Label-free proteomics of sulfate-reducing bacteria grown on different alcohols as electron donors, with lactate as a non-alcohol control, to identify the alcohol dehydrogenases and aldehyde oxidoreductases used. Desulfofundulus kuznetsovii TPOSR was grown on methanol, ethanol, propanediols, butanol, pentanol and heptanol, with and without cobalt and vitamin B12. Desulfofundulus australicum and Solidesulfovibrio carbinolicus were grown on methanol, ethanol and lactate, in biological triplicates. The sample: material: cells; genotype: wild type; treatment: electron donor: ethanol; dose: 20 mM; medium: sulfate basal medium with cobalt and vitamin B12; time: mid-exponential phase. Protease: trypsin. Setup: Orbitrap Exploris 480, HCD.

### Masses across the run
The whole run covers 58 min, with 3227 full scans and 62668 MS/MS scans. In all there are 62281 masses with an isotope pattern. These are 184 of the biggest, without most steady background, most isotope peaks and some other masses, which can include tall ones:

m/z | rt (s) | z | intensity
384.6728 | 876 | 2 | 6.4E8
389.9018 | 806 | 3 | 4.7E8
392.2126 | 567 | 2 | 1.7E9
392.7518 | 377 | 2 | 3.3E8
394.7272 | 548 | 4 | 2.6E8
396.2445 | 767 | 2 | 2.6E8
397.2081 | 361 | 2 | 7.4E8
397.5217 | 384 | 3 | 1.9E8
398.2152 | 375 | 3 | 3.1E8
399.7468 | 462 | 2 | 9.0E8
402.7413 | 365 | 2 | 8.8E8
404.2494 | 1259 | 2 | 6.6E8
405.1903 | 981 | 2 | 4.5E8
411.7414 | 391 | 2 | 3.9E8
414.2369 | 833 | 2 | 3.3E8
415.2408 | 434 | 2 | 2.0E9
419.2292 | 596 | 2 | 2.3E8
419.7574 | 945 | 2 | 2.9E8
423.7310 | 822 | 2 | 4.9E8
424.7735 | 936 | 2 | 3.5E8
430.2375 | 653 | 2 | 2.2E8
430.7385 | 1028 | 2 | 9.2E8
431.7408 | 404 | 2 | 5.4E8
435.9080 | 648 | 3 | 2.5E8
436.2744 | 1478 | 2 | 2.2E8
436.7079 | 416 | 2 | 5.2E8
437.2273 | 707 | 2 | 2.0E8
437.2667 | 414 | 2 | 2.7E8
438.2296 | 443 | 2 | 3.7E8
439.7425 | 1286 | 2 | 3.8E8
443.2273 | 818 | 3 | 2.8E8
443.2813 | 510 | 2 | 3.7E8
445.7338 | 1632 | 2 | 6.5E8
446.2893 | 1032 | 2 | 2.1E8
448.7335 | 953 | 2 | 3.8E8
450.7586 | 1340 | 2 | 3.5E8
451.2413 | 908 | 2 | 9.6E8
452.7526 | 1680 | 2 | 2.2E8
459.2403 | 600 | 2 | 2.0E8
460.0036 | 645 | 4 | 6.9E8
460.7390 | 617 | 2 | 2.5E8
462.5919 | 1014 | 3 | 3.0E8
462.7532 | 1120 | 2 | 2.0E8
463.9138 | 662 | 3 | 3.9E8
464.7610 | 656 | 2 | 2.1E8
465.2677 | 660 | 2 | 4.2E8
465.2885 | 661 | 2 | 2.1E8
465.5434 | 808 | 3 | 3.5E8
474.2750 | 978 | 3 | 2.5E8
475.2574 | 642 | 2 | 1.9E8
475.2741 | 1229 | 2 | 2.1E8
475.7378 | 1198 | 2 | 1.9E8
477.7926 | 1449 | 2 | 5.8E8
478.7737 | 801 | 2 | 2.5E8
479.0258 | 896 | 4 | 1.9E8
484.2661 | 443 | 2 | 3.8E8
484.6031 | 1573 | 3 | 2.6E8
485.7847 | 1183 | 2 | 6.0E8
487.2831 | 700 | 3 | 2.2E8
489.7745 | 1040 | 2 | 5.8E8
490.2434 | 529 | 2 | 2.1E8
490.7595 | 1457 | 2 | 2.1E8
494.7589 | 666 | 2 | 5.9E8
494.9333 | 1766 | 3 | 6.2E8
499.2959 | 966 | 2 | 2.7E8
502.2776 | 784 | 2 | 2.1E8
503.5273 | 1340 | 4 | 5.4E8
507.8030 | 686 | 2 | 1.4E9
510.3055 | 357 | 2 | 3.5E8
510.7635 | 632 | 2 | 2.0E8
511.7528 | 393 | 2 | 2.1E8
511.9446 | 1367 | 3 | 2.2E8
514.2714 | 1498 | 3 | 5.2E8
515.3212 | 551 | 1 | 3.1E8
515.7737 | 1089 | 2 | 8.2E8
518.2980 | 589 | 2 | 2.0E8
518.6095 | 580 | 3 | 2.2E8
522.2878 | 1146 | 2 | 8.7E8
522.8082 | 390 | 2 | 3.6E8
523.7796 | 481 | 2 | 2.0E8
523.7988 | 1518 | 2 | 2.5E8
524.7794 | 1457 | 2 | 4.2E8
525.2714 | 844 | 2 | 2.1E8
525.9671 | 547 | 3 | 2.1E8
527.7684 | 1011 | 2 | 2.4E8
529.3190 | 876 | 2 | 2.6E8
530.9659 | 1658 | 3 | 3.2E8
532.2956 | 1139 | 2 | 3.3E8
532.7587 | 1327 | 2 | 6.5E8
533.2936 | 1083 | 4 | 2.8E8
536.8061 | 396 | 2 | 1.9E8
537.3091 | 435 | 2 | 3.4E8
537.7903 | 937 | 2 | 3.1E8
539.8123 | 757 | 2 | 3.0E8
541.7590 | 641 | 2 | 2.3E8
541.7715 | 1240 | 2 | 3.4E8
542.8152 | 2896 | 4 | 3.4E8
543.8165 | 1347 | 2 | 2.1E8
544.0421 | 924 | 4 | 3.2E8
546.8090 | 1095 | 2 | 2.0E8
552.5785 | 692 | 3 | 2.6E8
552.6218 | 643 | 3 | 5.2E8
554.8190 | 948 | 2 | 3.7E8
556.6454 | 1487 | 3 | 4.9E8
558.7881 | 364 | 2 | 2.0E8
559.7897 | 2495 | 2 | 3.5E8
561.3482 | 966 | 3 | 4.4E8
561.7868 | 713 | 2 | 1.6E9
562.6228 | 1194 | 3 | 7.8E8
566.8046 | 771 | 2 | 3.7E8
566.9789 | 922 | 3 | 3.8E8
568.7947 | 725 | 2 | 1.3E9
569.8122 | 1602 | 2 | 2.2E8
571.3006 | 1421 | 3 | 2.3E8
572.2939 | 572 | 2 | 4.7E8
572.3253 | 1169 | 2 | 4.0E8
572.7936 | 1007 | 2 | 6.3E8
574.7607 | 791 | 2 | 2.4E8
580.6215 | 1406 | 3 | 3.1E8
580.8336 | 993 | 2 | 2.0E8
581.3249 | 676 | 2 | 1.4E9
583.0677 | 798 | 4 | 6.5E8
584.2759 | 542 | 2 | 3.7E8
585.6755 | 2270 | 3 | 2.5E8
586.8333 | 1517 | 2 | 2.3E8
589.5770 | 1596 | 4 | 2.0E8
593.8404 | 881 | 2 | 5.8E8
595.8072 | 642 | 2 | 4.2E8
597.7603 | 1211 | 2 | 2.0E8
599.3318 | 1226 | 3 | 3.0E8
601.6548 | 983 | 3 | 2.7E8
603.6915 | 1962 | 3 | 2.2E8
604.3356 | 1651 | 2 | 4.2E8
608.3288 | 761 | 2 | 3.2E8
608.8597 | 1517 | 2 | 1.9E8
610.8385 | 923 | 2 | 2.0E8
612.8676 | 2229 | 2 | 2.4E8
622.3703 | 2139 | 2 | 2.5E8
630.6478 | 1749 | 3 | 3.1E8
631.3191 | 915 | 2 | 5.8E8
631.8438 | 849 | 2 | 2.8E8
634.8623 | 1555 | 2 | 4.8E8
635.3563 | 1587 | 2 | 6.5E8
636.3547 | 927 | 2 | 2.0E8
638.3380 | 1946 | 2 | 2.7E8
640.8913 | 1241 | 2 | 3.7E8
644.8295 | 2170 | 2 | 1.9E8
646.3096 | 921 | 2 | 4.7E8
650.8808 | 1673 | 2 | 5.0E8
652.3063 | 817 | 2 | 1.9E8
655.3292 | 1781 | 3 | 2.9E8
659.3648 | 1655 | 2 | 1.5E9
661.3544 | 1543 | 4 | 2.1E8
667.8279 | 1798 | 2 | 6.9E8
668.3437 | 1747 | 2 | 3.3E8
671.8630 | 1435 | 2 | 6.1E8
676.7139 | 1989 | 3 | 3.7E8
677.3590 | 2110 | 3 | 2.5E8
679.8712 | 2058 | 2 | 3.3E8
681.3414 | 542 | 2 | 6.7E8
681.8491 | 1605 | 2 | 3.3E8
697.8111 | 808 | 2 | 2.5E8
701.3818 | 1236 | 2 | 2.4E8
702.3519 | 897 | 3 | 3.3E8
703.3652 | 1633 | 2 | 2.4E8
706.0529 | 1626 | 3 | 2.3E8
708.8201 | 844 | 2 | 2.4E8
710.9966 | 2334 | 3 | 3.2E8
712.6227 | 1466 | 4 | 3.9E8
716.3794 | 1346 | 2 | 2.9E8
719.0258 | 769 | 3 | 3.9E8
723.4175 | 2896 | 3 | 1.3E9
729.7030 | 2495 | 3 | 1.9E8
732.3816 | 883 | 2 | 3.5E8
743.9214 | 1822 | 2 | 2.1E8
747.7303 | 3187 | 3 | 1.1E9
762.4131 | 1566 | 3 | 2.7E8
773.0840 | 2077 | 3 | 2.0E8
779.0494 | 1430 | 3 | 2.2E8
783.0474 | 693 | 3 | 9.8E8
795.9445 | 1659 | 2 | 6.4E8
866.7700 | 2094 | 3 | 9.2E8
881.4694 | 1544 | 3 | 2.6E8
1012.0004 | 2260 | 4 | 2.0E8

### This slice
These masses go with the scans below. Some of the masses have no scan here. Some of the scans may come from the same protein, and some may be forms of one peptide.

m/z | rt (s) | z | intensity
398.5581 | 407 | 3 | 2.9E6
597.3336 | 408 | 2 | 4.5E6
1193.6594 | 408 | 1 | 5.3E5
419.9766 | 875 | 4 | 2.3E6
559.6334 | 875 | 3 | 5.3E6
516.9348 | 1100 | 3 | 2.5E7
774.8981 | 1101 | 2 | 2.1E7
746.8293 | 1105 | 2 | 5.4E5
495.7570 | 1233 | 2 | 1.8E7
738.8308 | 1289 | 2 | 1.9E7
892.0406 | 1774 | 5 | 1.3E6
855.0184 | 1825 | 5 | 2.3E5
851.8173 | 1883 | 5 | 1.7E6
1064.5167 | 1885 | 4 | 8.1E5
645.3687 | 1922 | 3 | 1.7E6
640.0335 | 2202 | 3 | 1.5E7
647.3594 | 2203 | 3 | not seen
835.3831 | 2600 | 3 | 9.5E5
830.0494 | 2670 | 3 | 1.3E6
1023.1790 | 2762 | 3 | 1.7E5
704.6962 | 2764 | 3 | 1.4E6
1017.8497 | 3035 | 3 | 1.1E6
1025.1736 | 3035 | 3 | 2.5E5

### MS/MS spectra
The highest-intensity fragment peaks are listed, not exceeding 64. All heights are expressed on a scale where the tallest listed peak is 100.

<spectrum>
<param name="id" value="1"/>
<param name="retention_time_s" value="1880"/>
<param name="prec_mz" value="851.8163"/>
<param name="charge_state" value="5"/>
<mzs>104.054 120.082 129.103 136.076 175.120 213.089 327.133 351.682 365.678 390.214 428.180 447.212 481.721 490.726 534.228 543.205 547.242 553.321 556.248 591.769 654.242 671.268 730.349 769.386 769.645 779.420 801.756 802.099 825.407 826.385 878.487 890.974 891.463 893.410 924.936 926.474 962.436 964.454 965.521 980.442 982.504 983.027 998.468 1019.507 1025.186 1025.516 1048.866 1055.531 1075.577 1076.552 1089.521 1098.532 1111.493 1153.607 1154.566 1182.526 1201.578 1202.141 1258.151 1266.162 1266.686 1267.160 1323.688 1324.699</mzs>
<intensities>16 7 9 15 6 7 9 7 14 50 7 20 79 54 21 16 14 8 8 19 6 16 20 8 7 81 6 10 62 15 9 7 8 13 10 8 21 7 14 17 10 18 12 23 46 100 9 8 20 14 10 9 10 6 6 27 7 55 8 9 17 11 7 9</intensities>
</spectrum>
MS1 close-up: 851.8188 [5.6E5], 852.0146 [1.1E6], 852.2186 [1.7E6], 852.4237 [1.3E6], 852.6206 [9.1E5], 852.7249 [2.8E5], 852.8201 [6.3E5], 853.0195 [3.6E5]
Peak assignments: 175.12 (y1); 553.32 (y4); 779.42 (y6); 390.21 (y6²⁺); 878.49 (y7); 965.52 (y8); 982.50 (y16²⁺); 1075.58 (y17²⁺); 1153.61 (y19²⁺); 1202.14 (y20²⁺); 801.76 (y20³⁺); 1266.16 (y21²⁺); 1323.69 (y22²⁺); 1025.19 (y26³⁺); 1048.87 (y27³⁺); 534.23 (b4); 730.35 (b6); 365.68 (b6²⁺); 893.41 (b7); 447.21 (b7²⁺); 980.44 (b8); 490.73 (b8²⁺); 1111.49 (b9); 556.25 (b9²⁺); 1182.53 (b10); 591.77 (b10²⁺); 962.44 (b8-H2O); 481.72 (b8-H2O²⁺); 547.24 (b9-H2O²⁺); 213.09 (internal PD); 327.13 (internal PDN); 428.18 (internal PDNT); 543.21 (internal PDNTD); 671.27 (internal PDNTDQ); 104.05 (imm M); 120.08 (imm F); 136.08 (imm Y); 1025.52 (y26³⁺ 13C)
Sequence: HHQMPVYSMAPDNTDQPGVWQERPVEFLSVPEQLHR
Reliability: good, 90%
From: Phage repressor protein (C3Y92_11350, A0A4P6HKM5, Solidesulfovibrio carbinolicus)

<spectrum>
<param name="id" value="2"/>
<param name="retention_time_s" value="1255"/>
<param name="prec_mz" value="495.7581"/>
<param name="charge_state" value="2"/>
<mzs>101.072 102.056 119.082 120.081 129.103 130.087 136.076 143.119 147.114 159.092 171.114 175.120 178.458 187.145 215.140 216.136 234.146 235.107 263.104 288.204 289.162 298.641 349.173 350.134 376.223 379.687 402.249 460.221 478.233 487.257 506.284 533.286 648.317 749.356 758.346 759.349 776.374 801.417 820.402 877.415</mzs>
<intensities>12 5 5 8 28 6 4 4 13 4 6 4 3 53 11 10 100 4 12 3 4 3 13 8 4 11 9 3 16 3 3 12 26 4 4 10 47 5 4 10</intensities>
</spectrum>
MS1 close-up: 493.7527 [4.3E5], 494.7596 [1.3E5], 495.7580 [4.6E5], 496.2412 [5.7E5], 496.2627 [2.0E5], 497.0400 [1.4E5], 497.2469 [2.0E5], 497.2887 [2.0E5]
Peak assignments: 175.12 (y1); 289.16 (y2); 402.25 (y3); 533.29 (y4); 648.32 (y5); 776.37 (y6); 215.14 (b2); 759.35 (y6-NH3); 379.69 (y6-H2O²⁺); 187.15 (a2); 101.07 (imm Q)
Sequence: TLQDMINR
Reliability: firm, 99%
From: Phage repressor protein (C3Y92_11350, A0A4P6HKM5, Solidesulfovibrio carbinolicus)

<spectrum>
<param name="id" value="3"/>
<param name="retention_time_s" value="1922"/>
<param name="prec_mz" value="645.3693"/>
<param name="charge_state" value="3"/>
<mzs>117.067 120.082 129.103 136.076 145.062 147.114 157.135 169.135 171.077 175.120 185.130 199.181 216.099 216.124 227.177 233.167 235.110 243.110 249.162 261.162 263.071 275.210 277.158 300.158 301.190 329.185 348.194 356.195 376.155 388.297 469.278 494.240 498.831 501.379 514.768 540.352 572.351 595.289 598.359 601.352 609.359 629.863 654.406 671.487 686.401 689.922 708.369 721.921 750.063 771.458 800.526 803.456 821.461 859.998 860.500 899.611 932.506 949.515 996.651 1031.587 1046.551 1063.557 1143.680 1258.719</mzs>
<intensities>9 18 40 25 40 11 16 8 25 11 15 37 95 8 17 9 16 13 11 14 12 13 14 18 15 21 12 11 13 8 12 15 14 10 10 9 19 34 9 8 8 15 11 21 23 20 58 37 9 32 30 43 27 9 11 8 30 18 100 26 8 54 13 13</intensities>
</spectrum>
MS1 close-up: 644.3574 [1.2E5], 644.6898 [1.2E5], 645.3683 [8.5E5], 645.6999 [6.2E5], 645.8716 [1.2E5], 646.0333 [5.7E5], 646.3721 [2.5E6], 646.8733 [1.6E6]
Peak assignments: 147.11 (y1); 275.21 (y2); 388.30 (y3); 501.38 (y4); 671.49 (y6); 800.53 (y7); 996.65 (y9); 498.83 (y9²⁺); 1143.68 (y10); 572.35 (y10²⁺); 1258.72 (y11); 629.86 (y11²⁺); 686.40 (y12²⁺); 721.92 (y13²⁺); 803.46 (y14²⁺); 860.00 (y15²⁺); 145.06 (b2); 216.10 (b3); 329.19 (b4); 129.10 (y1-H2O); 540.35 (y10-CH4SO²⁺); 654.41 (y12-CH4SO²⁺); 689.92 (y13-CH4SO²⁺); 771.46 (y14-CH4SO²⁺); 117.07 (a2); 301.19 (a4); 157.14 (internal AL-CO); 185.13 (internal AL); 199.18 (internal LI-CO); 227.18 (internal LI); 235.11 (internal YA); 249.16 (internal LY-CO); 263.07 (internal DM(ox)); 277.16 (internal LY); 300.16 (internal ALD); 348.19 (internal ALY); 376.16 (internal LDM(ox)); 136.08 (imm Y); 860.50 (y15²⁺ 13C)
Sequence: SGALYALDM(ox)PVEGLIIKK
Reliability: good, 90%
From: Phage repressor protein (C3Y92_11350, A0A4P6HKM5, Solidesulfovibrio carbinolicus)

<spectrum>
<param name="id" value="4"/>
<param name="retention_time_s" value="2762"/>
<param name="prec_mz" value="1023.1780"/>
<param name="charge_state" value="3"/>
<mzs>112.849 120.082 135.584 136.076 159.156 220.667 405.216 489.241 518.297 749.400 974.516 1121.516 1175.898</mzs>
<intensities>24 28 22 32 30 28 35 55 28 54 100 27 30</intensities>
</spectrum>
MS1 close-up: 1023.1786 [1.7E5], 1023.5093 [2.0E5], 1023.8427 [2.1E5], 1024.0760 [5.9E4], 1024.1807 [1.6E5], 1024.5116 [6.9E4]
Peak assignments: 489.24 (y4); 749.40 (y6); 974.52 (y8); 405.22 (b3); 518.30 (b4); 120.08 (imm F); 136.08 (imm Y)
Sequence: LYQIYNLNPNWILDGEM(ox)PQFLGEQR
Reliability: tentative, 60%
Alternative assignments: something unlisted - tentative, 40%
From: Phage repressor protein (C3Y92_11350, A0A4P6HKM5, Solidesulfovibrio carbinolicus), if the peptide is right

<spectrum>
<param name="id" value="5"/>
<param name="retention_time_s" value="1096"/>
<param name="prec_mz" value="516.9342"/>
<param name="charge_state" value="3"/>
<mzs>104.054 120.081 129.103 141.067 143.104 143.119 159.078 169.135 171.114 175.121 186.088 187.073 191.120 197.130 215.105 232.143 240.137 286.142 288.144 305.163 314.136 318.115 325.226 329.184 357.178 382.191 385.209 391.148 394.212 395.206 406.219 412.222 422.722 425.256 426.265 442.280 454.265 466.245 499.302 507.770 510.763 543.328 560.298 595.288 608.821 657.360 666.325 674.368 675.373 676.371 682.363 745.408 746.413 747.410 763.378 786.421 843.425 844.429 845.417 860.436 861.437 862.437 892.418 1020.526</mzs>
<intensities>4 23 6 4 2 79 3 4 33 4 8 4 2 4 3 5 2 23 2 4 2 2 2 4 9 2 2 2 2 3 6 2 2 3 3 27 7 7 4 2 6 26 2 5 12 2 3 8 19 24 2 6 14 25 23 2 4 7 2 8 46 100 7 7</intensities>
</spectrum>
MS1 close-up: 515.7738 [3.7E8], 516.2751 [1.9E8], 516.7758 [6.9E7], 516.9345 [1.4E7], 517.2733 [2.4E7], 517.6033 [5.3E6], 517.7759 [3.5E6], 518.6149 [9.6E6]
Peak assignments: 175.12 (y1); 232.14 (y2); 395.21 (y3); 466.25 (y4); 595.29 (y5); 666.33 (y6); 763.38 (y7); 382.19 (y7²⁺); 892.42 (y8); 1020.53 (y9); 510.76 (y9²⁺); 560.30 (y10²⁺); 608.82 (y11²⁺); 682.36 (y12²⁺); 186.09 (b3); 329.18 (b7²⁺); 786.42 (b8); 120.08 (imm F)
Sequence: GGAFPVKEPAEAYGR
Reliability: firm, 99%
From: Phage repressor protein (C3Y92_11350, A0A4P6HKM5, Solidesulfovibrio carbinolicus)
Another precursor seems to contribute: AVDAMTPIGR/2 at m/z 515.77, with 171.11 (b2); 286.14 (b3); 357.18 (b4); 442.28 (y4); 543.33 (y5); 674.37 (y6); 745.41 (y7); 860.44 (y8)

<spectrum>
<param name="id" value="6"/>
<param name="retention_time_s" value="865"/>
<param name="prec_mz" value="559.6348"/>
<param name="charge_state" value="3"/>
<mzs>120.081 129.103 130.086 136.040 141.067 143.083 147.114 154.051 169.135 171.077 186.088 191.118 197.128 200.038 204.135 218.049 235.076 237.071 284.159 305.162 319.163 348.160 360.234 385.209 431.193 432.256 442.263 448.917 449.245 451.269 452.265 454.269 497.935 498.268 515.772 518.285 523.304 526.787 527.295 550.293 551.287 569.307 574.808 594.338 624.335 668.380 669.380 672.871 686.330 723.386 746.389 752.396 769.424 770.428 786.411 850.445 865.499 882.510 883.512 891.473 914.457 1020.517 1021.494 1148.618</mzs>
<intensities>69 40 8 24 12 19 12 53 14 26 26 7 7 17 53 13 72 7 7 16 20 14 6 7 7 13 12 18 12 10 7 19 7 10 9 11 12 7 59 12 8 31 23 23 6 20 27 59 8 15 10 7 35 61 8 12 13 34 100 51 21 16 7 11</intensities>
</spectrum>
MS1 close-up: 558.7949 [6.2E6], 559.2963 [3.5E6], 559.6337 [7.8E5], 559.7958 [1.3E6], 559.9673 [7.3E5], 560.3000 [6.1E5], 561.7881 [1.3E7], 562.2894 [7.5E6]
Against scan 5, the neutral mass is about 128.10 Da heavier. Shared peaks include that scan's b3 and b8. Shifted by that mass: that scan's y3 to 523.30 (y4 here), y4 to 594.34 (y5 here), y5 to 723.39 (y6 here), y7 to 891.47 (y8 here), y8 to 1020.52 (y9 here).
Peak assignments: 147.11 (y1); 360.23 (y3); 523.30 (y4); 594.34 (y5); 723.39 (y6); 891.47 (y8); 1020.52 (y9); 1148.62 (y10); 574.81 (y10²⁺); 624.34 (y11²⁺); 672.87 (y12²⁺); 186.09 (b3); 786.41 (b8); 129.10 (y1-H2O); 130.09 (y1-NH3); 454.27 (internal PVKE); 120.08 (imm F)
Sequence: GGAFPVKEPAEAYGRK
Reliability: firm, 99%
From: Phage repressor protein (C3Y92_11350, A0A4P6HKM5, Solidesulfovibrio carbinolicus)
Another precursor seems to contribute: SM(ox)LTVHIDGK/2 at m/z 558.79, with 204.14 (y2); 235.08 (b2); 319.16 (y3); 348.16 (b3); 569.31 (y5); 668.38 (y6); 769.42 (y7); 882.51 (y8)

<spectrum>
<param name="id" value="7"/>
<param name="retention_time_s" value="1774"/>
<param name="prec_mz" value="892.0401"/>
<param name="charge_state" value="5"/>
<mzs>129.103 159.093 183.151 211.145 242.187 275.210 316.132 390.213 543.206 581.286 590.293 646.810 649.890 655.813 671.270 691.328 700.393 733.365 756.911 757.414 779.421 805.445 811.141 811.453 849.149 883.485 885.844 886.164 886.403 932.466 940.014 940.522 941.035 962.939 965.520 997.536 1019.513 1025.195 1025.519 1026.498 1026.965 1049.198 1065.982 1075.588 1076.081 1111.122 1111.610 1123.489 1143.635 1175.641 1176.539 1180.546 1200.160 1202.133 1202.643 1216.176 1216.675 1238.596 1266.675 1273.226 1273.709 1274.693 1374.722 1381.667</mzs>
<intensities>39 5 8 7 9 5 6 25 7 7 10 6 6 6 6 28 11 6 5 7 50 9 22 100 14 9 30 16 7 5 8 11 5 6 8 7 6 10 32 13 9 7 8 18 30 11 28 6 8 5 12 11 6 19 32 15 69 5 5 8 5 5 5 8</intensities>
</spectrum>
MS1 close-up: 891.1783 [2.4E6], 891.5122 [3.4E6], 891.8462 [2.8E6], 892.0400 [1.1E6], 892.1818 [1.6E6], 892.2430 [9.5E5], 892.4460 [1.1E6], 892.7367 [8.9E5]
Peak assignments: 779.42 (y6); 390.21 (y6²⁺); 965.52 (y8); 1075.59 (y17²⁺); 1202.13 (y20²⁺); 1025.52 (y26³⁺); 1049.20 (y27³⁺); 733.37 (b6); 590.29 (b10²⁺); 655.81 (b11²⁺); 1381.67 (b12); 691.33 (b12²⁺); 962.94 (b17²⁺); 1026.97 (b18²⁺); 581.29 (b10-H2O²⁺); 646.81 (b11-H2O²⁺); 159.09 (imm W); 1076.08 (y17²⁺ 13C); 1202.64 (y20²⁺ 13C)
Sequence: AKHHQMPVYSMAPDN(deam)TDQPGVWQERPVEFLSVPEQLHR picked at isotope +1
Reliability: speculative, 35%
Alternative assignments: AKHHQMPVYSMAPDNTDQ(deam)PGVWQERPVEFLSVPEQLHR picked at isotope +1 - speculative, 15%; AKHHQMPVYSMAPDNTDQPGVWQERPVEFLSVPEQLHR picked at isotope +2 - speculative, 5%; something unlisted - tentative, 45%
The extra dalton could be deamidation or an isotope peak.
From: Phage repressor protein (C3Y92_11350, A0A4P6HKM5, Solidesulfovibrio carbinolicus), if the peptide is right

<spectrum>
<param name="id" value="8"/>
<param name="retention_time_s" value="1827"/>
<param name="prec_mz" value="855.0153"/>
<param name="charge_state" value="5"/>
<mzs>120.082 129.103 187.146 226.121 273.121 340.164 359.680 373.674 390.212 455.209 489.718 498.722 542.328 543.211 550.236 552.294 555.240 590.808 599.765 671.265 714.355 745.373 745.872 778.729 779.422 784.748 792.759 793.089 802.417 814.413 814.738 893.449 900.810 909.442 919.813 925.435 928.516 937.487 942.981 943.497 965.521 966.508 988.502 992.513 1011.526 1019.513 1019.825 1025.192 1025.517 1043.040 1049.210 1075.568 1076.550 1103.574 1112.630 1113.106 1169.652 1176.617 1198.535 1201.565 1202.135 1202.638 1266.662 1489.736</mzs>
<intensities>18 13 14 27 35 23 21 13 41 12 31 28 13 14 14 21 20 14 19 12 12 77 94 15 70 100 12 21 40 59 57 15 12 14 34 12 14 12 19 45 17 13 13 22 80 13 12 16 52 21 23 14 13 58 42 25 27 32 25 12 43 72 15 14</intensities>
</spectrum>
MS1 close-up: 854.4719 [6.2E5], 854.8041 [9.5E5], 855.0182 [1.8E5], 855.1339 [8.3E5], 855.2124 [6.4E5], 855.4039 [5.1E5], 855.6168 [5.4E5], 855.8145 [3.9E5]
Compared with scan 1, the neutral mass is about 16.00 Da heavier. Recurring here: that scan's y6, y6²⁺, y8, y17²⁺, y20²⁺ and y26³⁺. Moved by the same mass, divided by the ion's charge: scan 1's b6²⁺ to 373.67, b7²⁺ to 455.21, b8²⁺ to 498.72, b10 to 1198.54, b10²⁺ to 599.77.
Peak assignments: 779.42 (y6); 390.21 (y6²⁺); 965.52 (y8); 1075.57 (y17²⁺); 1202.14 (y20²⁺); 1025.19 (y26³⁺); 373.67 (b6²⁺); 455.21 (b7²⁺); 498.72 (b8²⁺); 1198.54 (b10); 599.77 (b10²⁺); 489.72 (b8-H2O²⁺); 555.24 (b9-H2O²⁺); 543.21 (internal PDNTD); 671.27 (internal PDNTDQ); 120.08 (imm F); 1025.52 (y26³⁺ 13C); 1202.64 (y20²⁺ 13C)
Sequence: HHQM(ox)PVYSMAPDNTDQPGVWQERPVEFLSVPEQLHR
Reliability: tentative, 60%
Alternative assignments: something unlisted - tentative, 40%
From: Phage repressor protein (C3Y92_11350, A0A4P6HKM5, Solidesulfovibrio carbinolicus), if the peptide is right

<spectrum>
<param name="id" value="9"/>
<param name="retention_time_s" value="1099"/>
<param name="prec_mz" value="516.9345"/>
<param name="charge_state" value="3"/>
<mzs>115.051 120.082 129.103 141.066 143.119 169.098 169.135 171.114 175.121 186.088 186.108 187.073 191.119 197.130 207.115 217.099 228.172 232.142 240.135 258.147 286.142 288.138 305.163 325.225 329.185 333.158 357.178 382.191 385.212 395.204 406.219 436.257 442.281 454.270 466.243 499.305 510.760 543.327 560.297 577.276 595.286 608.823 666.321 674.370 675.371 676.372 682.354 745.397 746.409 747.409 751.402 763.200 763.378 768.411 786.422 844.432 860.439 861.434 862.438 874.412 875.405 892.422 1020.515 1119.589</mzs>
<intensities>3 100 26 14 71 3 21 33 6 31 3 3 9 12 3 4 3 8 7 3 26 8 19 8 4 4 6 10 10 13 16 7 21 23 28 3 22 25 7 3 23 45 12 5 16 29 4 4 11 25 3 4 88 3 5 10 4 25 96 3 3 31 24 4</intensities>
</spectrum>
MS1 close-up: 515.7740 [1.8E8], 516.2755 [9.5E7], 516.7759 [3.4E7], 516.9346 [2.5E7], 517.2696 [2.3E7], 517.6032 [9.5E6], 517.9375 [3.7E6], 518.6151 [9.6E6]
The same precursor as scan 5 and at about the same time. The peaks in common include scan 5's y7, y7²⁺, y8, y9, y9²⁺, y10²⁺, y11²⁺ and y12²⁺.
Peak assignments: 175.12 (y1); 232.14 (y2); 395.20 (y3); 466.24 (y4); 595.29 (y5); 666.32 (y6); 763.38 (y7); 382.19 (y7²⁺); 892.42 (y8); 1020.52 (y9); 510.76 (y9²⁺); 1119.59 (y10); 560.30 (y10²⁺); 608.82 (y11²⁺); 682.35 (y12²⁺); 115.05 (b2); 186.09 (b3); 333.16 (b4); 786.42 (b8); 577.28 (y5-H2O); 874.41 (y8-H2O); 768.41 (b8-H2O); 305.16 (a4); 169.10 (internal PA); 169.14 (internal PV-CO); 197.13 (internal PV); 228.17 (internal VK); 240.14 (internal KE-H2O); 258.15 (internal KE); 325.23 (internal PVK); 454.27 (internal PVKE); 120.08 (imm F)
Sequence: GGAFPVKEPAEAYGR
Reliability: firm, 99%
From: Phage repressor protein (C3Y92_11350, A0A4P6HKM5, Solidesulfovibrio carbinolicus)
Another precursor seems to contribute: AVDAMTPIGR/2 at m/z 515.77, with 171.11 (b2); 286.14 (b3); 357.18 (b4); 442.28 (y4); 543.33 (y5); 674.37 (y6); 860.44 (y8)

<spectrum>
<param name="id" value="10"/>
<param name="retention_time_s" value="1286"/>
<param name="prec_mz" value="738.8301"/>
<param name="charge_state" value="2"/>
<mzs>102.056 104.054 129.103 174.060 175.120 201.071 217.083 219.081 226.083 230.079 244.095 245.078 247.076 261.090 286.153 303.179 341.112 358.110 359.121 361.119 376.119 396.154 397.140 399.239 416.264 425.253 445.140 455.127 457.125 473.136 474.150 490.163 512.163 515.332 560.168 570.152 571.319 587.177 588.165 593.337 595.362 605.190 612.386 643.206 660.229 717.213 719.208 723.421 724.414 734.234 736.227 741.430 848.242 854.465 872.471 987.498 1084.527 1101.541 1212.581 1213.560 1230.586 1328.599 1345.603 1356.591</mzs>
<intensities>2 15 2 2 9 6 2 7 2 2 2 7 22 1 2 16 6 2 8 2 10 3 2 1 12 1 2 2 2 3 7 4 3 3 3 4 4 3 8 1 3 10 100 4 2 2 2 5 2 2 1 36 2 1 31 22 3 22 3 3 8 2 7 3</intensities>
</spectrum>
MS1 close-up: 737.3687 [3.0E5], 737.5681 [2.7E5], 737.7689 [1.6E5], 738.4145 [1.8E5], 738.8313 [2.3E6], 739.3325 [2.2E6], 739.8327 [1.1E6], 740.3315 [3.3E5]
Peak assignments: 175.12 (y1); 303.18 (y2); 416.26 (y3); 515.33 (y4); 612.39 (y5); 741.43 (y6); 872.47 (y7); 987.50 (y8); 1101.54 (y9); 1230.59 (y10); 1345.60 (y11); 247.08 (b2); 376.12 (b3); 490.16 (b4); 605.19 (b5); 736.23 (b6); 286.15 (y2-NH3); 399.24 (y3-NH3); 595.36 (y5-NH3); 723.42 (y6-H2O); 854.47 (y7-H2O); 1212.58 (y10-H2O); 1213.56 (y10-NH3); 358.11 (b3-H2O); 473.14 (b4-NH3); 587.18 (b5-H2O); 588.17 (b5-NH3); 719.21 (b6-NH3); 848.24 (b7-NH3); 219.08 (a2); 217.08 (internal DE-CO); 226.08 (internal EN-H2O); 230.08 (internal ND); 244.10 (internal EN); 245.08 (internal DE); 261.09 (internal ME); 341.11 (internal DEN-H2O); 359.12 (internal DEN); 361.12 (internal NDM); 474.15 (internal DEND); 102.06 (imm E); 104.05 (imm M)
Sequence: MDENDMEPVIQR
Reliability: firm, 99%
From: Phage repressor protein (C3Y92_11350, A0A4P6HKM5, Solidesulfovibrio carbinolicus)

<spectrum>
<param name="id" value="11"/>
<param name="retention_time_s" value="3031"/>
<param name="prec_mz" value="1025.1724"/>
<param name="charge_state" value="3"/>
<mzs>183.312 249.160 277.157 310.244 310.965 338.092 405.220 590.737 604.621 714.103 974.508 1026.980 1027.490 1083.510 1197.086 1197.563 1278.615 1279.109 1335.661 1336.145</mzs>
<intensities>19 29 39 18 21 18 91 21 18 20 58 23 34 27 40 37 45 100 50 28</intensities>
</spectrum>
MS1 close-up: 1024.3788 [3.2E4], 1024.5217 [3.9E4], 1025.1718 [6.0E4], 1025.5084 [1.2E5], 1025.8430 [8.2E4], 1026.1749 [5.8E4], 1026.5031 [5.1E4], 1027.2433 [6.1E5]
Peak assignments: 974.51 (y8); 1083.51 (y18²⁺); 1197.09 (y20²⁺); 1278.62 (y21²⁺); 277.16 (b2); 405.22 (b3); 249.16 (a2); 1279.11 (y21²⁺ 13C)
Sequence: LYQIYNLNPNWILDGEMPQFLGEQR with a sodium ion in place of a proton (+21.982 Da) (unlocalised)
Reliability: tentative, 40%
Alternative assignments: something unlisted - tentative, 60%
From: Phage repressor protein (C3Y92_11350, A0A4P6HKM5, Solidesulfovibrio carbinolicus), if the peptide is right

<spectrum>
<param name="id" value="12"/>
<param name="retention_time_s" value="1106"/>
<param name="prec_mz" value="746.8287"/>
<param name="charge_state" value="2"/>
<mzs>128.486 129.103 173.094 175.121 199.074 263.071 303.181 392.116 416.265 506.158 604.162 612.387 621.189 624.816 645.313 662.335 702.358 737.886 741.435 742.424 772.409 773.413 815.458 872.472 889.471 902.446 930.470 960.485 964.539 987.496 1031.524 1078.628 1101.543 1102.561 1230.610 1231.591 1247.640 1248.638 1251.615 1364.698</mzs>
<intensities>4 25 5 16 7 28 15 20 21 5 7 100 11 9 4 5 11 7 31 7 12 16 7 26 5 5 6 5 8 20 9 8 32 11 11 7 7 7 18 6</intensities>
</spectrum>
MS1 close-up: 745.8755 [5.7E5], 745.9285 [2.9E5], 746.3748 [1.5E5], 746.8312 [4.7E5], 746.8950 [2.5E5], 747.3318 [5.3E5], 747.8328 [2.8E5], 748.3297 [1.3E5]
Compared with scan 10, this peptide measures about 16.00 Da heavier. Shared peaks include scan 10's y1, y2, y3, y5, y6, y7, y8 and y9. Moved by the same mass: scan 10's b2 to 263.07, b3 to 392.12, b4 to 506.16, b5 to 621.19.
Peak assignments: 175.12 (y1); 303.18 (y2); 416.27 (y3); 612.39 (y5); 741.44 (y6); 872.47 (y7); 987.50 (y8); 1101.54 (y9); 263.07 (b2); 392.12 (b3); 506.16 (b4); 621.19 (b5); 199.07 (b2-CH4SO); 604.16 (b5-NH3)
Sequence: M(ox)DENDMEPVIQR
Reliability: firm, 99%
From: Phage repressor protein (C3Y92_11350, A0A4P6HKM5, Solidesulfovibrio carbinolicus)

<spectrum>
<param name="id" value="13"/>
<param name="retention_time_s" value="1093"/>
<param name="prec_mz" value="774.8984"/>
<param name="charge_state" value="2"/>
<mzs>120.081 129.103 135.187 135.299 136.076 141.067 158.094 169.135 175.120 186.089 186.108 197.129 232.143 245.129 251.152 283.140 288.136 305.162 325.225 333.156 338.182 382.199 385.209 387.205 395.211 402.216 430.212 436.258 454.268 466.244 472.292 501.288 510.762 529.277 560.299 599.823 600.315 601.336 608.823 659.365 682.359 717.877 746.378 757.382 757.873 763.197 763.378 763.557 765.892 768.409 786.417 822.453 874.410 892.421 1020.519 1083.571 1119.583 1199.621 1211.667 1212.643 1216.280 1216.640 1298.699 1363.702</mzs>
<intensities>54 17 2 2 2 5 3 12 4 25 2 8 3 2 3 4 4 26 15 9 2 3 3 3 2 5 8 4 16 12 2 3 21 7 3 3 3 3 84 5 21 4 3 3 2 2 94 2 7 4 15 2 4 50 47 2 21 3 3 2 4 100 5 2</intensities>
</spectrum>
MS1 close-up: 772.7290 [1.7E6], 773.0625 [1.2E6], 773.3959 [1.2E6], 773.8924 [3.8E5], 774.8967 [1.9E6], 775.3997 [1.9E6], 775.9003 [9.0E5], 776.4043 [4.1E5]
The same neutral mass as scan 9, at another charge and at about the same time. Recurring here: that scan's y7, y8, y9, y9²⁺, y10, y10²⁺, y11²⁺ and y12²⁺.
Peak assignments: 175.12 (y1); 232.14 (y2); 395.21 (y3); 466.24 (y4); 763.38 (y7); 892.42 (y8); 1020.52 (y9); 510.76 (y9²⁺); 1119.58 (y10); 560.30 (y10²⁺); 1216.64 (y11); 608.82 (y11²⁺); 1363.70 (y12); 682.36 (y12²⁺); 717.88 (y13²⁺); 186.09 (b3); 333.16 (b4); 430.21 (b5); 529.28 (b6); 786.42 (b8); 874.41 (y8-H2O); 1199.62 (y11-NH3); 599.82 (y11-H2O²⁺); 600.32 (y11-NH3²⁺); 768.41 (b8-H2O); 158.09 (a3); 305.16 (a4); 402.22 (a5); 501.29 (a6); 765.89 (parent-H2O²⁺); 169.14 (internal PV-CO); 197.13 (internal PV); 245.13 (internal FP); 325.23 (internal PVK); 454.27 (internal PVKE); 472.29 (internal FPVK); 120.08 (imm F); 136.08 (imm Y)
Sequence: GGAFPVKEPAEAYGR
Reliability: firm, 99%
From: Phage repressor protein (C3Y92_11350, A0A4P6HKM5, Solidesulfovibrio carbinolicus)

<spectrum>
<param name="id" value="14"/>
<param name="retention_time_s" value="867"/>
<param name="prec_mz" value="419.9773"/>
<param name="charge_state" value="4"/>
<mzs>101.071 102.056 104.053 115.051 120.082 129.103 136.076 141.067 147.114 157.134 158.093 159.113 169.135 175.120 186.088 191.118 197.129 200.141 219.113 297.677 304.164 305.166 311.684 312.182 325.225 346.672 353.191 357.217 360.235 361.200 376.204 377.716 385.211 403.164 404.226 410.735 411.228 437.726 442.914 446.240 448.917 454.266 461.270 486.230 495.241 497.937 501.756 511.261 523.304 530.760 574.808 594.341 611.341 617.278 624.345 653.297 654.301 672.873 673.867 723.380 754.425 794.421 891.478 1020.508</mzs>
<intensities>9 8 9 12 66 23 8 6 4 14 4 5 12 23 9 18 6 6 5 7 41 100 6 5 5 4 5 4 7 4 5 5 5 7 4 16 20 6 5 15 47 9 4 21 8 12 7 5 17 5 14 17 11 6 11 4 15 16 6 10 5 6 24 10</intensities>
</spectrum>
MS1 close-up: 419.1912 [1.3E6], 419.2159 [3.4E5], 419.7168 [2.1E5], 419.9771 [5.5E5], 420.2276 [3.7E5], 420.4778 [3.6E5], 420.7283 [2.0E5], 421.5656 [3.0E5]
The same neutral mass as scan 6, at another charge and at about the same time. Shared peaks include that scan's y4, y5, y6, y8, y9, y10²⁺, y11²⁺ and y12²⁺.
Peak assignments: 147.11 (y1); 360.24 (y3); 523.30 (y4); 594.34 (y5); 297.68 (y5²⁺); 723.38 (y6); 794.42 (y7); 891.48 (y8); 446.24 (y8²⁺); 1020.51 (y9); 574.81 (y10²⁺); 624.35 (y11²⁺); 672.87 (y12²⁺); 448.92 (y12³⁺); 497.94 (y13³⁺); 115.05 (b2); 186.09 (b3); 129.10 (y1-H2O); 353.19 (y6-H2O²⁺); 437.73 (y8-NH3²⁺); 501.76 (y9-H2O²⁺); 511.26 (b6-H2O); 158.09 (a3); 169.14 (internal PV-CO); 191.12 (internal AF-CO); 197.13 (internal PV); 219.11 (internal AF); 325.23 (internal PVK); 357.22 (internal VKE); 454.27 (internal PVKE); 102.06 (imm E); 120.08 (imm F); 136.08 (imm Y)
Sequence: GGAFPVKEPAEAYGRK
Reliability: firm, 99%
From: Phage repressor protein (C3Y92_11350, A0A4P6HKM5, Solidesulfovibrio carbinolicus)

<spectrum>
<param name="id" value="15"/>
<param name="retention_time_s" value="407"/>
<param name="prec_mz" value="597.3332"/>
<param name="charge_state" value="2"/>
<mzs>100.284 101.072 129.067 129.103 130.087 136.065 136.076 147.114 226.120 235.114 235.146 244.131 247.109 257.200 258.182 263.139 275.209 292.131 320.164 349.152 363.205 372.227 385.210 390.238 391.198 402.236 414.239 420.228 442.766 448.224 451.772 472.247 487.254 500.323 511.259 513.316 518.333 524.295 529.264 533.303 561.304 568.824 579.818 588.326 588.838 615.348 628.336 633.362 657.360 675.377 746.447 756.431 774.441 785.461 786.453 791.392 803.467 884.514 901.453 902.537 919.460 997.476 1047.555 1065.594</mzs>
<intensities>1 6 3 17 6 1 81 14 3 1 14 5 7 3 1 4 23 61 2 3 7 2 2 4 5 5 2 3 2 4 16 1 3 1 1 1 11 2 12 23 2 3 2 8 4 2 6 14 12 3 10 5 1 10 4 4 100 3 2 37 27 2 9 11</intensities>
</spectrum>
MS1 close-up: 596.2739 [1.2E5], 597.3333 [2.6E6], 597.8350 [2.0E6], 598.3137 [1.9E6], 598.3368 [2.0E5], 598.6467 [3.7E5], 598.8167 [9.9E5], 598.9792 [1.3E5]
Peak assignments: 147.11 (y1); 275.21 (y2); 390.24 (y3); 518.33 (y4); 633.36 (y5); 746.45 (y6); 803.47 (y7); 402.24 (y7²⁺); 902.54 (y8); 451.77 (y8²⁺); 1065.59 (y9); 533.30 (y9²⁺); 568.82 (y10²⁺); 129.07 (b2); 292.13 (b3); 391.20 (b4); 448.22 (b5); 561.30 (b6); 919.46 (b9); 1047.56 (b10); 129.10 (y1-H2O); 130.09 (y1-NH3); 257.20 (y2-H2O); 258.18 (y2-NH3); 372.23 (y3-H2O); 500.32 (y4-H2O); 615.35 (y5-H2O); 785.46 (y7-H2O); 442.77 (y8-H2O²⁺); 524.30 (y9-H2O²⁺); 901.45 (b9-H2O); 101.07 (a2); 363.21 (a4); 420.23 (a5); 588.33 (parent-H2O²⁺); 235.15 (internal YV-CO); 244.13 (internal DK); 263.14 (internal YV); 320.16 (internal YVG); 385.21 (internal VGID); 414.24 (internal GIDK); 472.25 (internal IDKD); 487.25 (internal DKDK); 136.08 (imm Y)
Sequence: GAYVGIDKDKK
Reliability: firm, 99%
From: Phage repressor protein (C3Y92_11350, A0A4P6HKM5, Solidesulfovibrio carbinolicus)

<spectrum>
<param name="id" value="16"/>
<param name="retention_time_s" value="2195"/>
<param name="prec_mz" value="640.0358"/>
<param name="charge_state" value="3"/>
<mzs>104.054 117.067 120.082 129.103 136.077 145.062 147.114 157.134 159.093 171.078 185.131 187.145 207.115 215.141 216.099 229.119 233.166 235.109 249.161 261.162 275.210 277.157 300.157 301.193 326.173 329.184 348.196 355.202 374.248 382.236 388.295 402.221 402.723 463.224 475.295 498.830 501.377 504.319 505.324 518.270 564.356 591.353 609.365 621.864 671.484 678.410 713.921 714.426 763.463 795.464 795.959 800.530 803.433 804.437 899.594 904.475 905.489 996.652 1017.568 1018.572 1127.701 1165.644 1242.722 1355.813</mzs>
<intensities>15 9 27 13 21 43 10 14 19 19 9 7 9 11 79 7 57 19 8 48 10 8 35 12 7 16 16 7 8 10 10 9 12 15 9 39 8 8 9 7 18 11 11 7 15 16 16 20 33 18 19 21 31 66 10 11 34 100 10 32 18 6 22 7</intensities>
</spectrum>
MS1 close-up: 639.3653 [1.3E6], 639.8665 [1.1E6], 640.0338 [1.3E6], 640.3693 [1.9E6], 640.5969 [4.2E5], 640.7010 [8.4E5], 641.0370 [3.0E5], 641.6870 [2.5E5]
Compared with scan 3, this peptide measures about 16.00 Da lighter. Shared peaks include that scan's y1, y2, y3, y4, y6, y7, y9 and y9²⁺. Shifted by that mass, divided by the ion's charge: that scan's y10 to 1127.70, y10²⁺ to 564.36, y11 to 1242.72, y11²⁺ to 621.86, y12²⁺ to 678.41.
Peak assignments: 147.11 (y1); 275.21 (y2); 388.30 (y3); 501.38 (y4); 671.48 (y6); 800.53 (y7); 899.59 (y8); 996.65 (y9); 498.83 (y9²⁺); 1127.70 (y10); 564.36 (y10²⁺); 1242.72 (y11); 621.86 (y11²⁺); 1355.81 (y12); 678.41 (y12²⁺); 713.92 (y13²⁺); 795.46 (y14²⁺); 145.06 (b2); 216.10 (b3); 329.18 (b4); 129.10 (y1-H2O); 117.07 (a2); 157.13 (internal AL-CO); 185.13 (internal AL); 207.12 (internal YA-CO); 229.12 (internal LD); 235.11 (internal YA); 249.16 (internal LY-CO); 277.16 (internal LY); 300.16 (internal ALD); 326.17 (internal PVE); 348.20 (internal ALY); 463.22 (internal YALD); 609.37 (internal PVEGLI); 104.05 (imm M); 136.08 (imm Y); 714.43 (y13²⁺ 13C); 795.96 (y14²⁺ 13C)
Sequence: SGALYALDMPVEGLIIKK
Reliability: firm, 99%
From: Phage repressor protein (C3Y92_11350, A0A4P6HKM5, Solidesulfovibrio carbinolicus)
Another precursor seems to contribute: LFLTPDSPFLK/2 at m/z 639.37, with 261.16 (b2); 374.25 (b3); 475.30 (b4); 504.32 (y4); 591.35 (y5); 803.43 (y7); 1017.57 (y9)

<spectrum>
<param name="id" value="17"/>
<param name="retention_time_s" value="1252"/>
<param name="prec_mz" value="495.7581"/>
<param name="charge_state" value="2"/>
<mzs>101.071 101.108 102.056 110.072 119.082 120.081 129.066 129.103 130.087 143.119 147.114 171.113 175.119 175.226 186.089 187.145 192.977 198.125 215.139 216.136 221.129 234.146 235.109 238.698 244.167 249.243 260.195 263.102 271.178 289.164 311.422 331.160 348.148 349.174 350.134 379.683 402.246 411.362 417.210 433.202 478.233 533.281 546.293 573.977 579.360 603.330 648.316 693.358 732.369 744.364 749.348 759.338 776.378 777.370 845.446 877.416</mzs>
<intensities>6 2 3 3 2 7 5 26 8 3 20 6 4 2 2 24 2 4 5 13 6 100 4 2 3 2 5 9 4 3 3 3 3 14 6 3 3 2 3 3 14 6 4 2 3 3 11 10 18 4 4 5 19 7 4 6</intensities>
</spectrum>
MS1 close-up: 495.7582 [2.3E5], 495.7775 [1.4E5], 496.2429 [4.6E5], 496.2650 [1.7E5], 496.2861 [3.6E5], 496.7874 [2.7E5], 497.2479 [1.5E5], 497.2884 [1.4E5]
Same precursor as scan 2 and at about the same time. Recurring here: scan 2's b2, y1, y2, y3, y4, y5 and y6.
Peak assignments: 175.12 (y1); 289.16 (y2); 402.25 (y3); 533.28 (y4); 648.32 (y5); 776.38 (y6); 215.14 (b2); 759.34 (y6-NH3); 379.68 (y6-H2O²⁺); 187.15 (a2); 101.07 (imm Q)
Sequence: TLQDMINR
Reliability: firm, 99%
From: Phage repressor protein (C3Y92_11350, A0A4P6HKM5, Solidesulfovibrio carbinolicus)

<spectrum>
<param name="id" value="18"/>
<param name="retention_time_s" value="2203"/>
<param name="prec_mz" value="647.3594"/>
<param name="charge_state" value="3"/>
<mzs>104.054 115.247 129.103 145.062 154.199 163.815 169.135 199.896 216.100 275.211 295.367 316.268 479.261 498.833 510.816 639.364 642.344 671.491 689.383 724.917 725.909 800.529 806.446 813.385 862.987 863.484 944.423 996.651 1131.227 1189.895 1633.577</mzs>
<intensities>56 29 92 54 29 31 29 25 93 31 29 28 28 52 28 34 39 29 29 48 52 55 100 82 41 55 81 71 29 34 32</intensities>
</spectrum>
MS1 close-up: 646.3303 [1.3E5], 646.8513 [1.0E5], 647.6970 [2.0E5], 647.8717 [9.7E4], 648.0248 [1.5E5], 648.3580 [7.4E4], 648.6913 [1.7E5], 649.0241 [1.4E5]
Against scan 16, this peptide measures about 21.97 Da heavier. The peaks in common include that scan's b2, b3, y2, y6, y7, y9 and y9²⁺. Moved by the same mass, divided by the ion's charge: scan 16's y12²⁺ to 689.38, y13²⁺ to 724.92, y14²⁺ to 806.45.
Peak assignments: 275.21 (y2); 671.49 (y6); 800.53 (y7); 996.65 (y9); 498.83 (y9²⁺); 689.38 (y12²⁺); 724.92 (y13²⁺); 806.45 (y14²⁺); 862.99 (y15²⁺); 145.06 (b2); 216.10 (b3); 813.39 (b8); 944.42 (b9); 129.10 (y1-H2O); 104.05 (imm M); 863.48 (y15²⁺ 13C)
Sequence: SGALYALDMPVEGLIIKK + a sodium ion in place of a proton (+21.982 Da) (site open)
Reliability: good, 90%
From: Phage repressor protein (C3Y92_11350, A0A4P6HKM5, Solidesulfovibrio carbinolicus)

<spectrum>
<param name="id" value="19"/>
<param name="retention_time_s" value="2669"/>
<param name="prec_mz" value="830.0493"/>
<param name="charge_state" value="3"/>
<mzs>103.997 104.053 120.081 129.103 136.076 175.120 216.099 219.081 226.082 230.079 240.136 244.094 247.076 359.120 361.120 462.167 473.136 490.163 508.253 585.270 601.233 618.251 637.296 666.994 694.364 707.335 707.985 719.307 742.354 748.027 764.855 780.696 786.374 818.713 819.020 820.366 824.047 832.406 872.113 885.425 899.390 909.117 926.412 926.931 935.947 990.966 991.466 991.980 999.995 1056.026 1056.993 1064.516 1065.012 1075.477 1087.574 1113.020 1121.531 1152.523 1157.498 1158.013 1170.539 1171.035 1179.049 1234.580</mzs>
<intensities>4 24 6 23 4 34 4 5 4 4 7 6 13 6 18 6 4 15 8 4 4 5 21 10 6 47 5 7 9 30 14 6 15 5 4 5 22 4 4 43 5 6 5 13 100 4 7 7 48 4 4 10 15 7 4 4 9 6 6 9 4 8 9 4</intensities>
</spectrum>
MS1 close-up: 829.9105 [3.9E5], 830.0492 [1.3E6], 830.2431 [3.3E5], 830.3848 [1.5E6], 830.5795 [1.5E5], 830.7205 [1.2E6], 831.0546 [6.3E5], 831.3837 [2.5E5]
Peak assignments: 175.12 (y1); 508.25 (y4); 637.30 (y5); 899.39 (y7); 585.27 (y9²⁺); 707.34 (y11²⁺); 764.86 (y12²⁺); 885.43 (y14²⁺); 935.95 (y15²⁺); 1000.00 (y16²⁺); 1064.52 (y17²⁺); 1121.53 (y18²⁺); 748.03 (y18³⁺); 1179.05 (y19²⁺); 247.08 (b2); 361.12 (b3); 490.16 (b4); 618.25 (b5); 719.31 (b6); 1075.48 (b9); 926.41 (b15²⁺); 1157.50 (b19²⁺); 1152.52 (y9-NH3); 820.37 (y13-NH3²⁺); 926.93 (y15-H2O²⁺); 991.47 (y16-NH3²⁺); 1113.02 (y18-NH3²⁺); 1170.54 (y19-NH3²⁺); 473.14 (b4-NH3); 601.23 (b5-NH3); 786.37 (b13-H2O²⁺); 219.08 (a2); 462.17 (a4); 824.05 (parent-H2O³⁺); 216.10 (internal NE-CO); 226.08 (internal NE-H2O); 230.08 (internal DN); 244.09 (internal NE); 359.12 (internal DNE); 104.05 (imm M); 120.08 (imm F); 1065.01 (y17²⁺ 13C); 1171.04 (y19-NH3²⁺ 13C)
Sequence: MDNEKTLQDMINRFDEAFDR
Reliability: firm, 99%
From: Phage repressor protein (C3Y92_11350, A0A4P6HKM5, Solidesulfovibrio carbinolicus)

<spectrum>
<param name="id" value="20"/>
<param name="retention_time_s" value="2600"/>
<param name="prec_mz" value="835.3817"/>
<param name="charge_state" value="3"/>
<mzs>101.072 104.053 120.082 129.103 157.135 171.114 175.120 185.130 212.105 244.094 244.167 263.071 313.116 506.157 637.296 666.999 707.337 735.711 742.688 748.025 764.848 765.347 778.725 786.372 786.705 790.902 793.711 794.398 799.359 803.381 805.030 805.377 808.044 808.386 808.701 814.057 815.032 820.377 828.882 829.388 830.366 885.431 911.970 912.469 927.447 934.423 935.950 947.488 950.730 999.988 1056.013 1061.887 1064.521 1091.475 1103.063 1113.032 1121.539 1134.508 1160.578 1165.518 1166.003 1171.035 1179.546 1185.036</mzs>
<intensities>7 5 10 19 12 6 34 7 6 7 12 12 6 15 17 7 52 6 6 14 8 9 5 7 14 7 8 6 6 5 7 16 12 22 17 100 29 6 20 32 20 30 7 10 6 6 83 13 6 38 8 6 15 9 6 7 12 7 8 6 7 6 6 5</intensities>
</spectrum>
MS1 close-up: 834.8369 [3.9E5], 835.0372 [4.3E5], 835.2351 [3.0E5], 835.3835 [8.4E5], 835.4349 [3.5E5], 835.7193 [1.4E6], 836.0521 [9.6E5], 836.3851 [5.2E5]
Against scan 19, the neutral mass is about 16.00 Da heavier. The peaks in common include that scan's y11²⁺, y12²⁺, y14²⁺, y15²⁺, y16²⁺, y17²⁺, y18²⁺ and y18³⁺. Moved by the same mass, divided by the ion's charge: scan 19's b2 to 263.07, b4 to 506.16, b9 to 1091.48, b15²⁺ to 934.42, b19²⁺ to 1165.52.
Peak assignments: 175.12 (y1); 637.30 (y5); 707.34 (y11²⁺); 764.85 (y12²⁺); 828.88 (y13²⁺); 885.43 (y14²⁺); 935.95 (y15²⁺); 999.99 (y16²⁺); 1064.52 (y17²⁺); 1121.54 (y18²⁺); 748.03 (y18³⁺); 786.37 (y19³⁺); 263.07 (b2); 506.16 (b4); 1091.48 (b9); 803.38 (b13²⁺); 934.42 (b15²⁺); 1165.52 (b19²⁺); 820.38 (y13-NH3²⁺); 927.45 (y15-NH3²⁺); 1056.01 (y17-NH3²⁺); 1113.03 (y18-NH3²⁺); 313.12 (b3-CH4SO); 830.37 (b7-H2O); 829.39 (parent-H2O³⁺); 244.09 (internal NE); 101.07 (imm Q); 104.05 (imm M); 120.08 (imm F); 765.35 (y12²⁺ 13C); 786.71 (y19³⁺ 13C)
Sequence: M(ox)DNEKTLQDMINRFDEAFDR
Reliability: firm, 99%
From: Phage repressor protein (C3Y92_11350, A0A4P6HKM5, Solidesulfovibrio carbinolicus)

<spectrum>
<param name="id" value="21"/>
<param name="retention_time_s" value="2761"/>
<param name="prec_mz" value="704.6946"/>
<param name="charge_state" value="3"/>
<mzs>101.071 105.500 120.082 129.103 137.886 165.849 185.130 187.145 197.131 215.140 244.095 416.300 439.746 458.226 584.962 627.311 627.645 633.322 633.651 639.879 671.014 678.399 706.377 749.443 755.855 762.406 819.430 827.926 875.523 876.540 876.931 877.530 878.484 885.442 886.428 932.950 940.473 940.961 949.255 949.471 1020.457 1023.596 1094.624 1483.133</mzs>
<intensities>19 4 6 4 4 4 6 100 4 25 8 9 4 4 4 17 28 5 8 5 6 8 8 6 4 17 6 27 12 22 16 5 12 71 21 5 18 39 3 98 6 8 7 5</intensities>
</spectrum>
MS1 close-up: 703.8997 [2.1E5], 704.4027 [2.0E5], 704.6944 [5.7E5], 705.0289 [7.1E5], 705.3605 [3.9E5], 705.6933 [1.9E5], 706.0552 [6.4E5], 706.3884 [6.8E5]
Peak assignments: 416.30 (y3); 678.40 (y5); 749.44 (y6); 878.48 (y7); 439.75 (y7²⁺); 762.41 (y12²⁺); 827.93 (y13²⁺); 885.44 (y14²⁺); 949.47 (y15²⁺); 671.01 (y16³⁺); 215.14 (b2); 458.23 (b4); 129.10 (y1-H2O); 876.93 (y14-NH3²⁺); 940.47 (y15-H2O²⁺); 940.96 (y15-NH3²⁺); 197.13 (b2-H2O); 187.15 (a2); 244.10 (internal QD); 101.07 (imm Q); 120.08 (imm F)
Sequence: TLQDMINRFDEAFDRIK
Reliability: firm, 99%
From: Phage repressor protein (C3Y92_11350, A0A4P6HKM5, Solidesulfovibrio carbinolicus)

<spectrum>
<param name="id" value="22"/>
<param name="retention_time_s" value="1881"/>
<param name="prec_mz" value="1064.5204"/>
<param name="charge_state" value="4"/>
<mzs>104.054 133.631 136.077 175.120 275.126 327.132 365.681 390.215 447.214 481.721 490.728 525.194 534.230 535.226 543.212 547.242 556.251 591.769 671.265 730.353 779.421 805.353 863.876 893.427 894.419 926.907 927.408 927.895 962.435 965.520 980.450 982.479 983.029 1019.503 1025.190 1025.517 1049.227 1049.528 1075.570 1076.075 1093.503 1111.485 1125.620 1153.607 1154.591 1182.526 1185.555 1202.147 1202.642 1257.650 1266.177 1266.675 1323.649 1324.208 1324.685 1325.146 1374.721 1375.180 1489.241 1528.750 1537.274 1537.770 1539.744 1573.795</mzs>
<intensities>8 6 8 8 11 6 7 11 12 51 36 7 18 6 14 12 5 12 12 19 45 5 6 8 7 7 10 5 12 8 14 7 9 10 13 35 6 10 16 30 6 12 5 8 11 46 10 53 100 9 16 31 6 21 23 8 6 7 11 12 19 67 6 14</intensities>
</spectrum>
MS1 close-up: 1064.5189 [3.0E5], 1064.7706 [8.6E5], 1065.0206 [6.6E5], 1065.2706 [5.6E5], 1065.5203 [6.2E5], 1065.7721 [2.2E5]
Same neutral mass as scan 1, in a different charge state and at about the same time. Recurring here: that scan's y6, y6²⁺, y8, y17²⁺, y19²⁺, y20²⁺, y21²⁺ and y26³⁺.
Peak assignments: 175.12 (y1); 779.42 (y6); 390.22 (y6²⁺); 965.52 (y8); 1075.57 (y17²⁺); 1153.61 (y19²⁺); 1202.15 (y20²⁺); 1266.18 (y21²⁺); 1537.27 (y26²⁺); 1025.19 (y26³⁺); 275.13 (b2); 534.23 (b4); 730.35 (b6); 365.68 (b6²⁺); 893.43 (b7); 447.21 (b7²⁺); 980.45 (b8); 490.73 (b8²⁺); 1111.49 (b9); 556.25 (b9²⁺); 1182.53 (b10); 591.77 (b10²⁺); 805.35 (b14²⁺); 926.91 (b16²⁺); 1257.65 (y21-NH3²⁺); 1528.75 (y26-NH3²⁺); 962.44 (b8-H2O); 481.72 (b8-H2O²⁺); 547.24 (b9-H2O²⁺); 327.13 (internal PDN); 543.21 (internal PDNTD); 671.27 (internal PDNTDQ); 104.05 (imm M); 136.08 (imm Y); 927.41 (b16²⁺ 13C); 1025.52 (y26³⁺ 13C); 1076.08 (y17²⁺ 13C); 1202.64 (y20²⁺ 13C); 1266.68 (y21²⁺ 13C); 1537.77 (y26²⁺ 13C)
Sequence: HHQMPVYSMAPDNTDQPGVWQERPVEFLSVPEQLHR
Reliability: good, 90%
From: Phage repressor protein (C3Y92_11350, A0A4P6HKM5, Solidesulfovibrio carbinolicus)

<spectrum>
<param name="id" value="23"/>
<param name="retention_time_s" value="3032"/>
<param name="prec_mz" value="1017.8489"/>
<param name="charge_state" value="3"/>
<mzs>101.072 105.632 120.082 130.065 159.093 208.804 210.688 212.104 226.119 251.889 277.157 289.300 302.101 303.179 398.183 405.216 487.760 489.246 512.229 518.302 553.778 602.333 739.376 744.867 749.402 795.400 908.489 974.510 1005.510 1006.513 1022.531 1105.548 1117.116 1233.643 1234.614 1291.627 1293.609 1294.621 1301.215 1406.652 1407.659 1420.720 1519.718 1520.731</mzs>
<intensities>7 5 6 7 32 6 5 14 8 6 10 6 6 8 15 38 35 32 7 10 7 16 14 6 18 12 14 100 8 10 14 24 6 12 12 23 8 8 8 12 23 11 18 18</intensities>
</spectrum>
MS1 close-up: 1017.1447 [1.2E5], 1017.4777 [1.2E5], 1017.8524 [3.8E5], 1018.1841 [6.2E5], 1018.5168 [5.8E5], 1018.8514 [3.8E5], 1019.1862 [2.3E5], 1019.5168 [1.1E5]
Peak assignments: 303.18 (y2); 489.25 (y4); 602.33 (y5); 749.40 (y6); 974.51 (y8); 487.76 (y8²⁺); 1105.55 (y9); 1234.61 (y10); 1291.63 (y11); 1406.65 (y12); 1519.72 (y13); 277.16 (b2); 405.22 (b3); 518.30 (b4); 795.40 (b6); 908.49 (b7); 1022.53 (b8); 1233.64 (b10); 1006.51 (y17-H2O²⁺); 1005.51 (b8-NH3); 212.10 (internal NP); 226.12 (internal PQ); 302.10 (internal DGE); 398.18 (internal PNW); 512.23 (internal NPNW); 101.07 (imm Q); 120.08 (imm F); 159.09 (imm W); 1520.73 (y13 13C)
Sequence: LYQIYNLNPNWILDGEMPQFLGEQR
Reliability: firm, 99%
From: Phage repressor protein (C3Y92_11350, A0A4P6HKM5, Solidesulfovibrio carbinolicus)

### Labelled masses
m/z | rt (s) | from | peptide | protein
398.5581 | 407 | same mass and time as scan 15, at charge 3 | GAYVGIDKDKK | Phage repressor protein (A0A4P6HKM5)
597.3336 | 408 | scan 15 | GAYVGIDKDKK | Phage repressor protein (A0A4P6HKM5)
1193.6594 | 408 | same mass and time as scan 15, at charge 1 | GAYVGIDKDKK | Phage repressor protein (A0A4P6HKM5)
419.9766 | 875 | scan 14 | GGAFPVKEPAEAYGRK | Phage repressor protein (A0A4P6HKM5)
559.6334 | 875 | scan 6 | GGAFPVKEPAEAYGRK | Phage repressor protein (A0A4P6HKM5)
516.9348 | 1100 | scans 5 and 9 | GGAFPVKEPAEAYGR | Phage repressor protein (A0A4P6HKM5)
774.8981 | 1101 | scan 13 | GGAFPVKEPAEAYGR | Phage repressor protein (A0A4P6HKM5)
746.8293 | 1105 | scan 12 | M(ox)DENDMEPVIQR | Phage repressor protein (A0A4P6HKM5)
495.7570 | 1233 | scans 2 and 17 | TLQDMINR | Phage repressor protein (A0A4P6HKM5)
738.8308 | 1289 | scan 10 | MDENDMEPVIQR | Phage repressor protein (A0A4P6HKM5)
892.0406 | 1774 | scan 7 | AKHHQMPVYSMAPDN(deam)TDQPGVWQERPVEFLSVPEQLHR picked at isotope +1 (only a guess) | Phage repressor protein (A0A4P6HKM5), if the peptide is right
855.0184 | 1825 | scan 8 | HHQM(ox)PVYSMAPDNTDQPGVWQERPVEFLSVPEQLHR (uncertain) | Phage repressor protein (A0A4P6HKM5), if the peptide is right
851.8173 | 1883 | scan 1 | HHQMPVYSMAPDNTDQPGVWQERPVEFLSVPEQLHR | Phage repressor protein (A0A4P6HKM5)
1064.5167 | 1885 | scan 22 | HHQMPVYSMAPDNTDQPGVWQERPVEFLSVPEQLHR | Phage repressor protein (A0A4P6HKM5)
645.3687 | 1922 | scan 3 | SGALYALDM(ox)PVEGLIIKK | Phage repressor protein (A0A4P6HKM5)
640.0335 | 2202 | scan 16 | SGALYALDMPVEGLIIKK | Phage repressor protein (A0A4P6HKM5)
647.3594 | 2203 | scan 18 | SGALYALDMPVEGLIIKK plus a sodium ion in place of a proton (+21.982 Da), site not determined | Phage repressor protein (A0A4P6HKM5)
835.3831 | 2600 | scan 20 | M(ox)DNEKTLQDMINRFDEAFDR | Phage repressor protein (A0A4P6HKM5)
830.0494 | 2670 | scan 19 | MDNEKTLQDMINRFDEAFDR | Phage repressor protein (A0A4P6HKM5)
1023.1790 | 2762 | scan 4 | LYQIYNLNPNWILDGEM(ox)PQFLGEQR (uncertain) | Phage repressor protein (A0A4P6HKM5), if the peptide is right
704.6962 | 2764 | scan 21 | TLQDMINRFDEAFDRIK | Phage repressor protein (A0A4P6HKM5)
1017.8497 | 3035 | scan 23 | LYQIYNLNPNWILDGEMPQFLGEQR | Phage repressor protein (A0A4P6HKM5)
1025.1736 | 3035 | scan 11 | LYQIYNLNPNWILDGEMPQFLGEQR with a sodium ion in place of a proton (+21.982 Da); the site is not settled (only a guess) | Phage repressor protein (A0A4P6HKM5), if the peptide is right

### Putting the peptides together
- Scans 1, 2, 3, 5, 6, 9, 10, 12, 13, 14, 15, 16, 17, 18, 19, 20, 21, 22 and 23: 10 peptides of Phage repressor protein (C3Y92_11350, A0A4P6HKM5, Solidesulfovibrio carbinolicus). These scans cover residues 1-22, 61-101, 104-139, 147-169 and 173-190 of its 234 residues. Scans 4, 7, 8 and 11 may belong here too.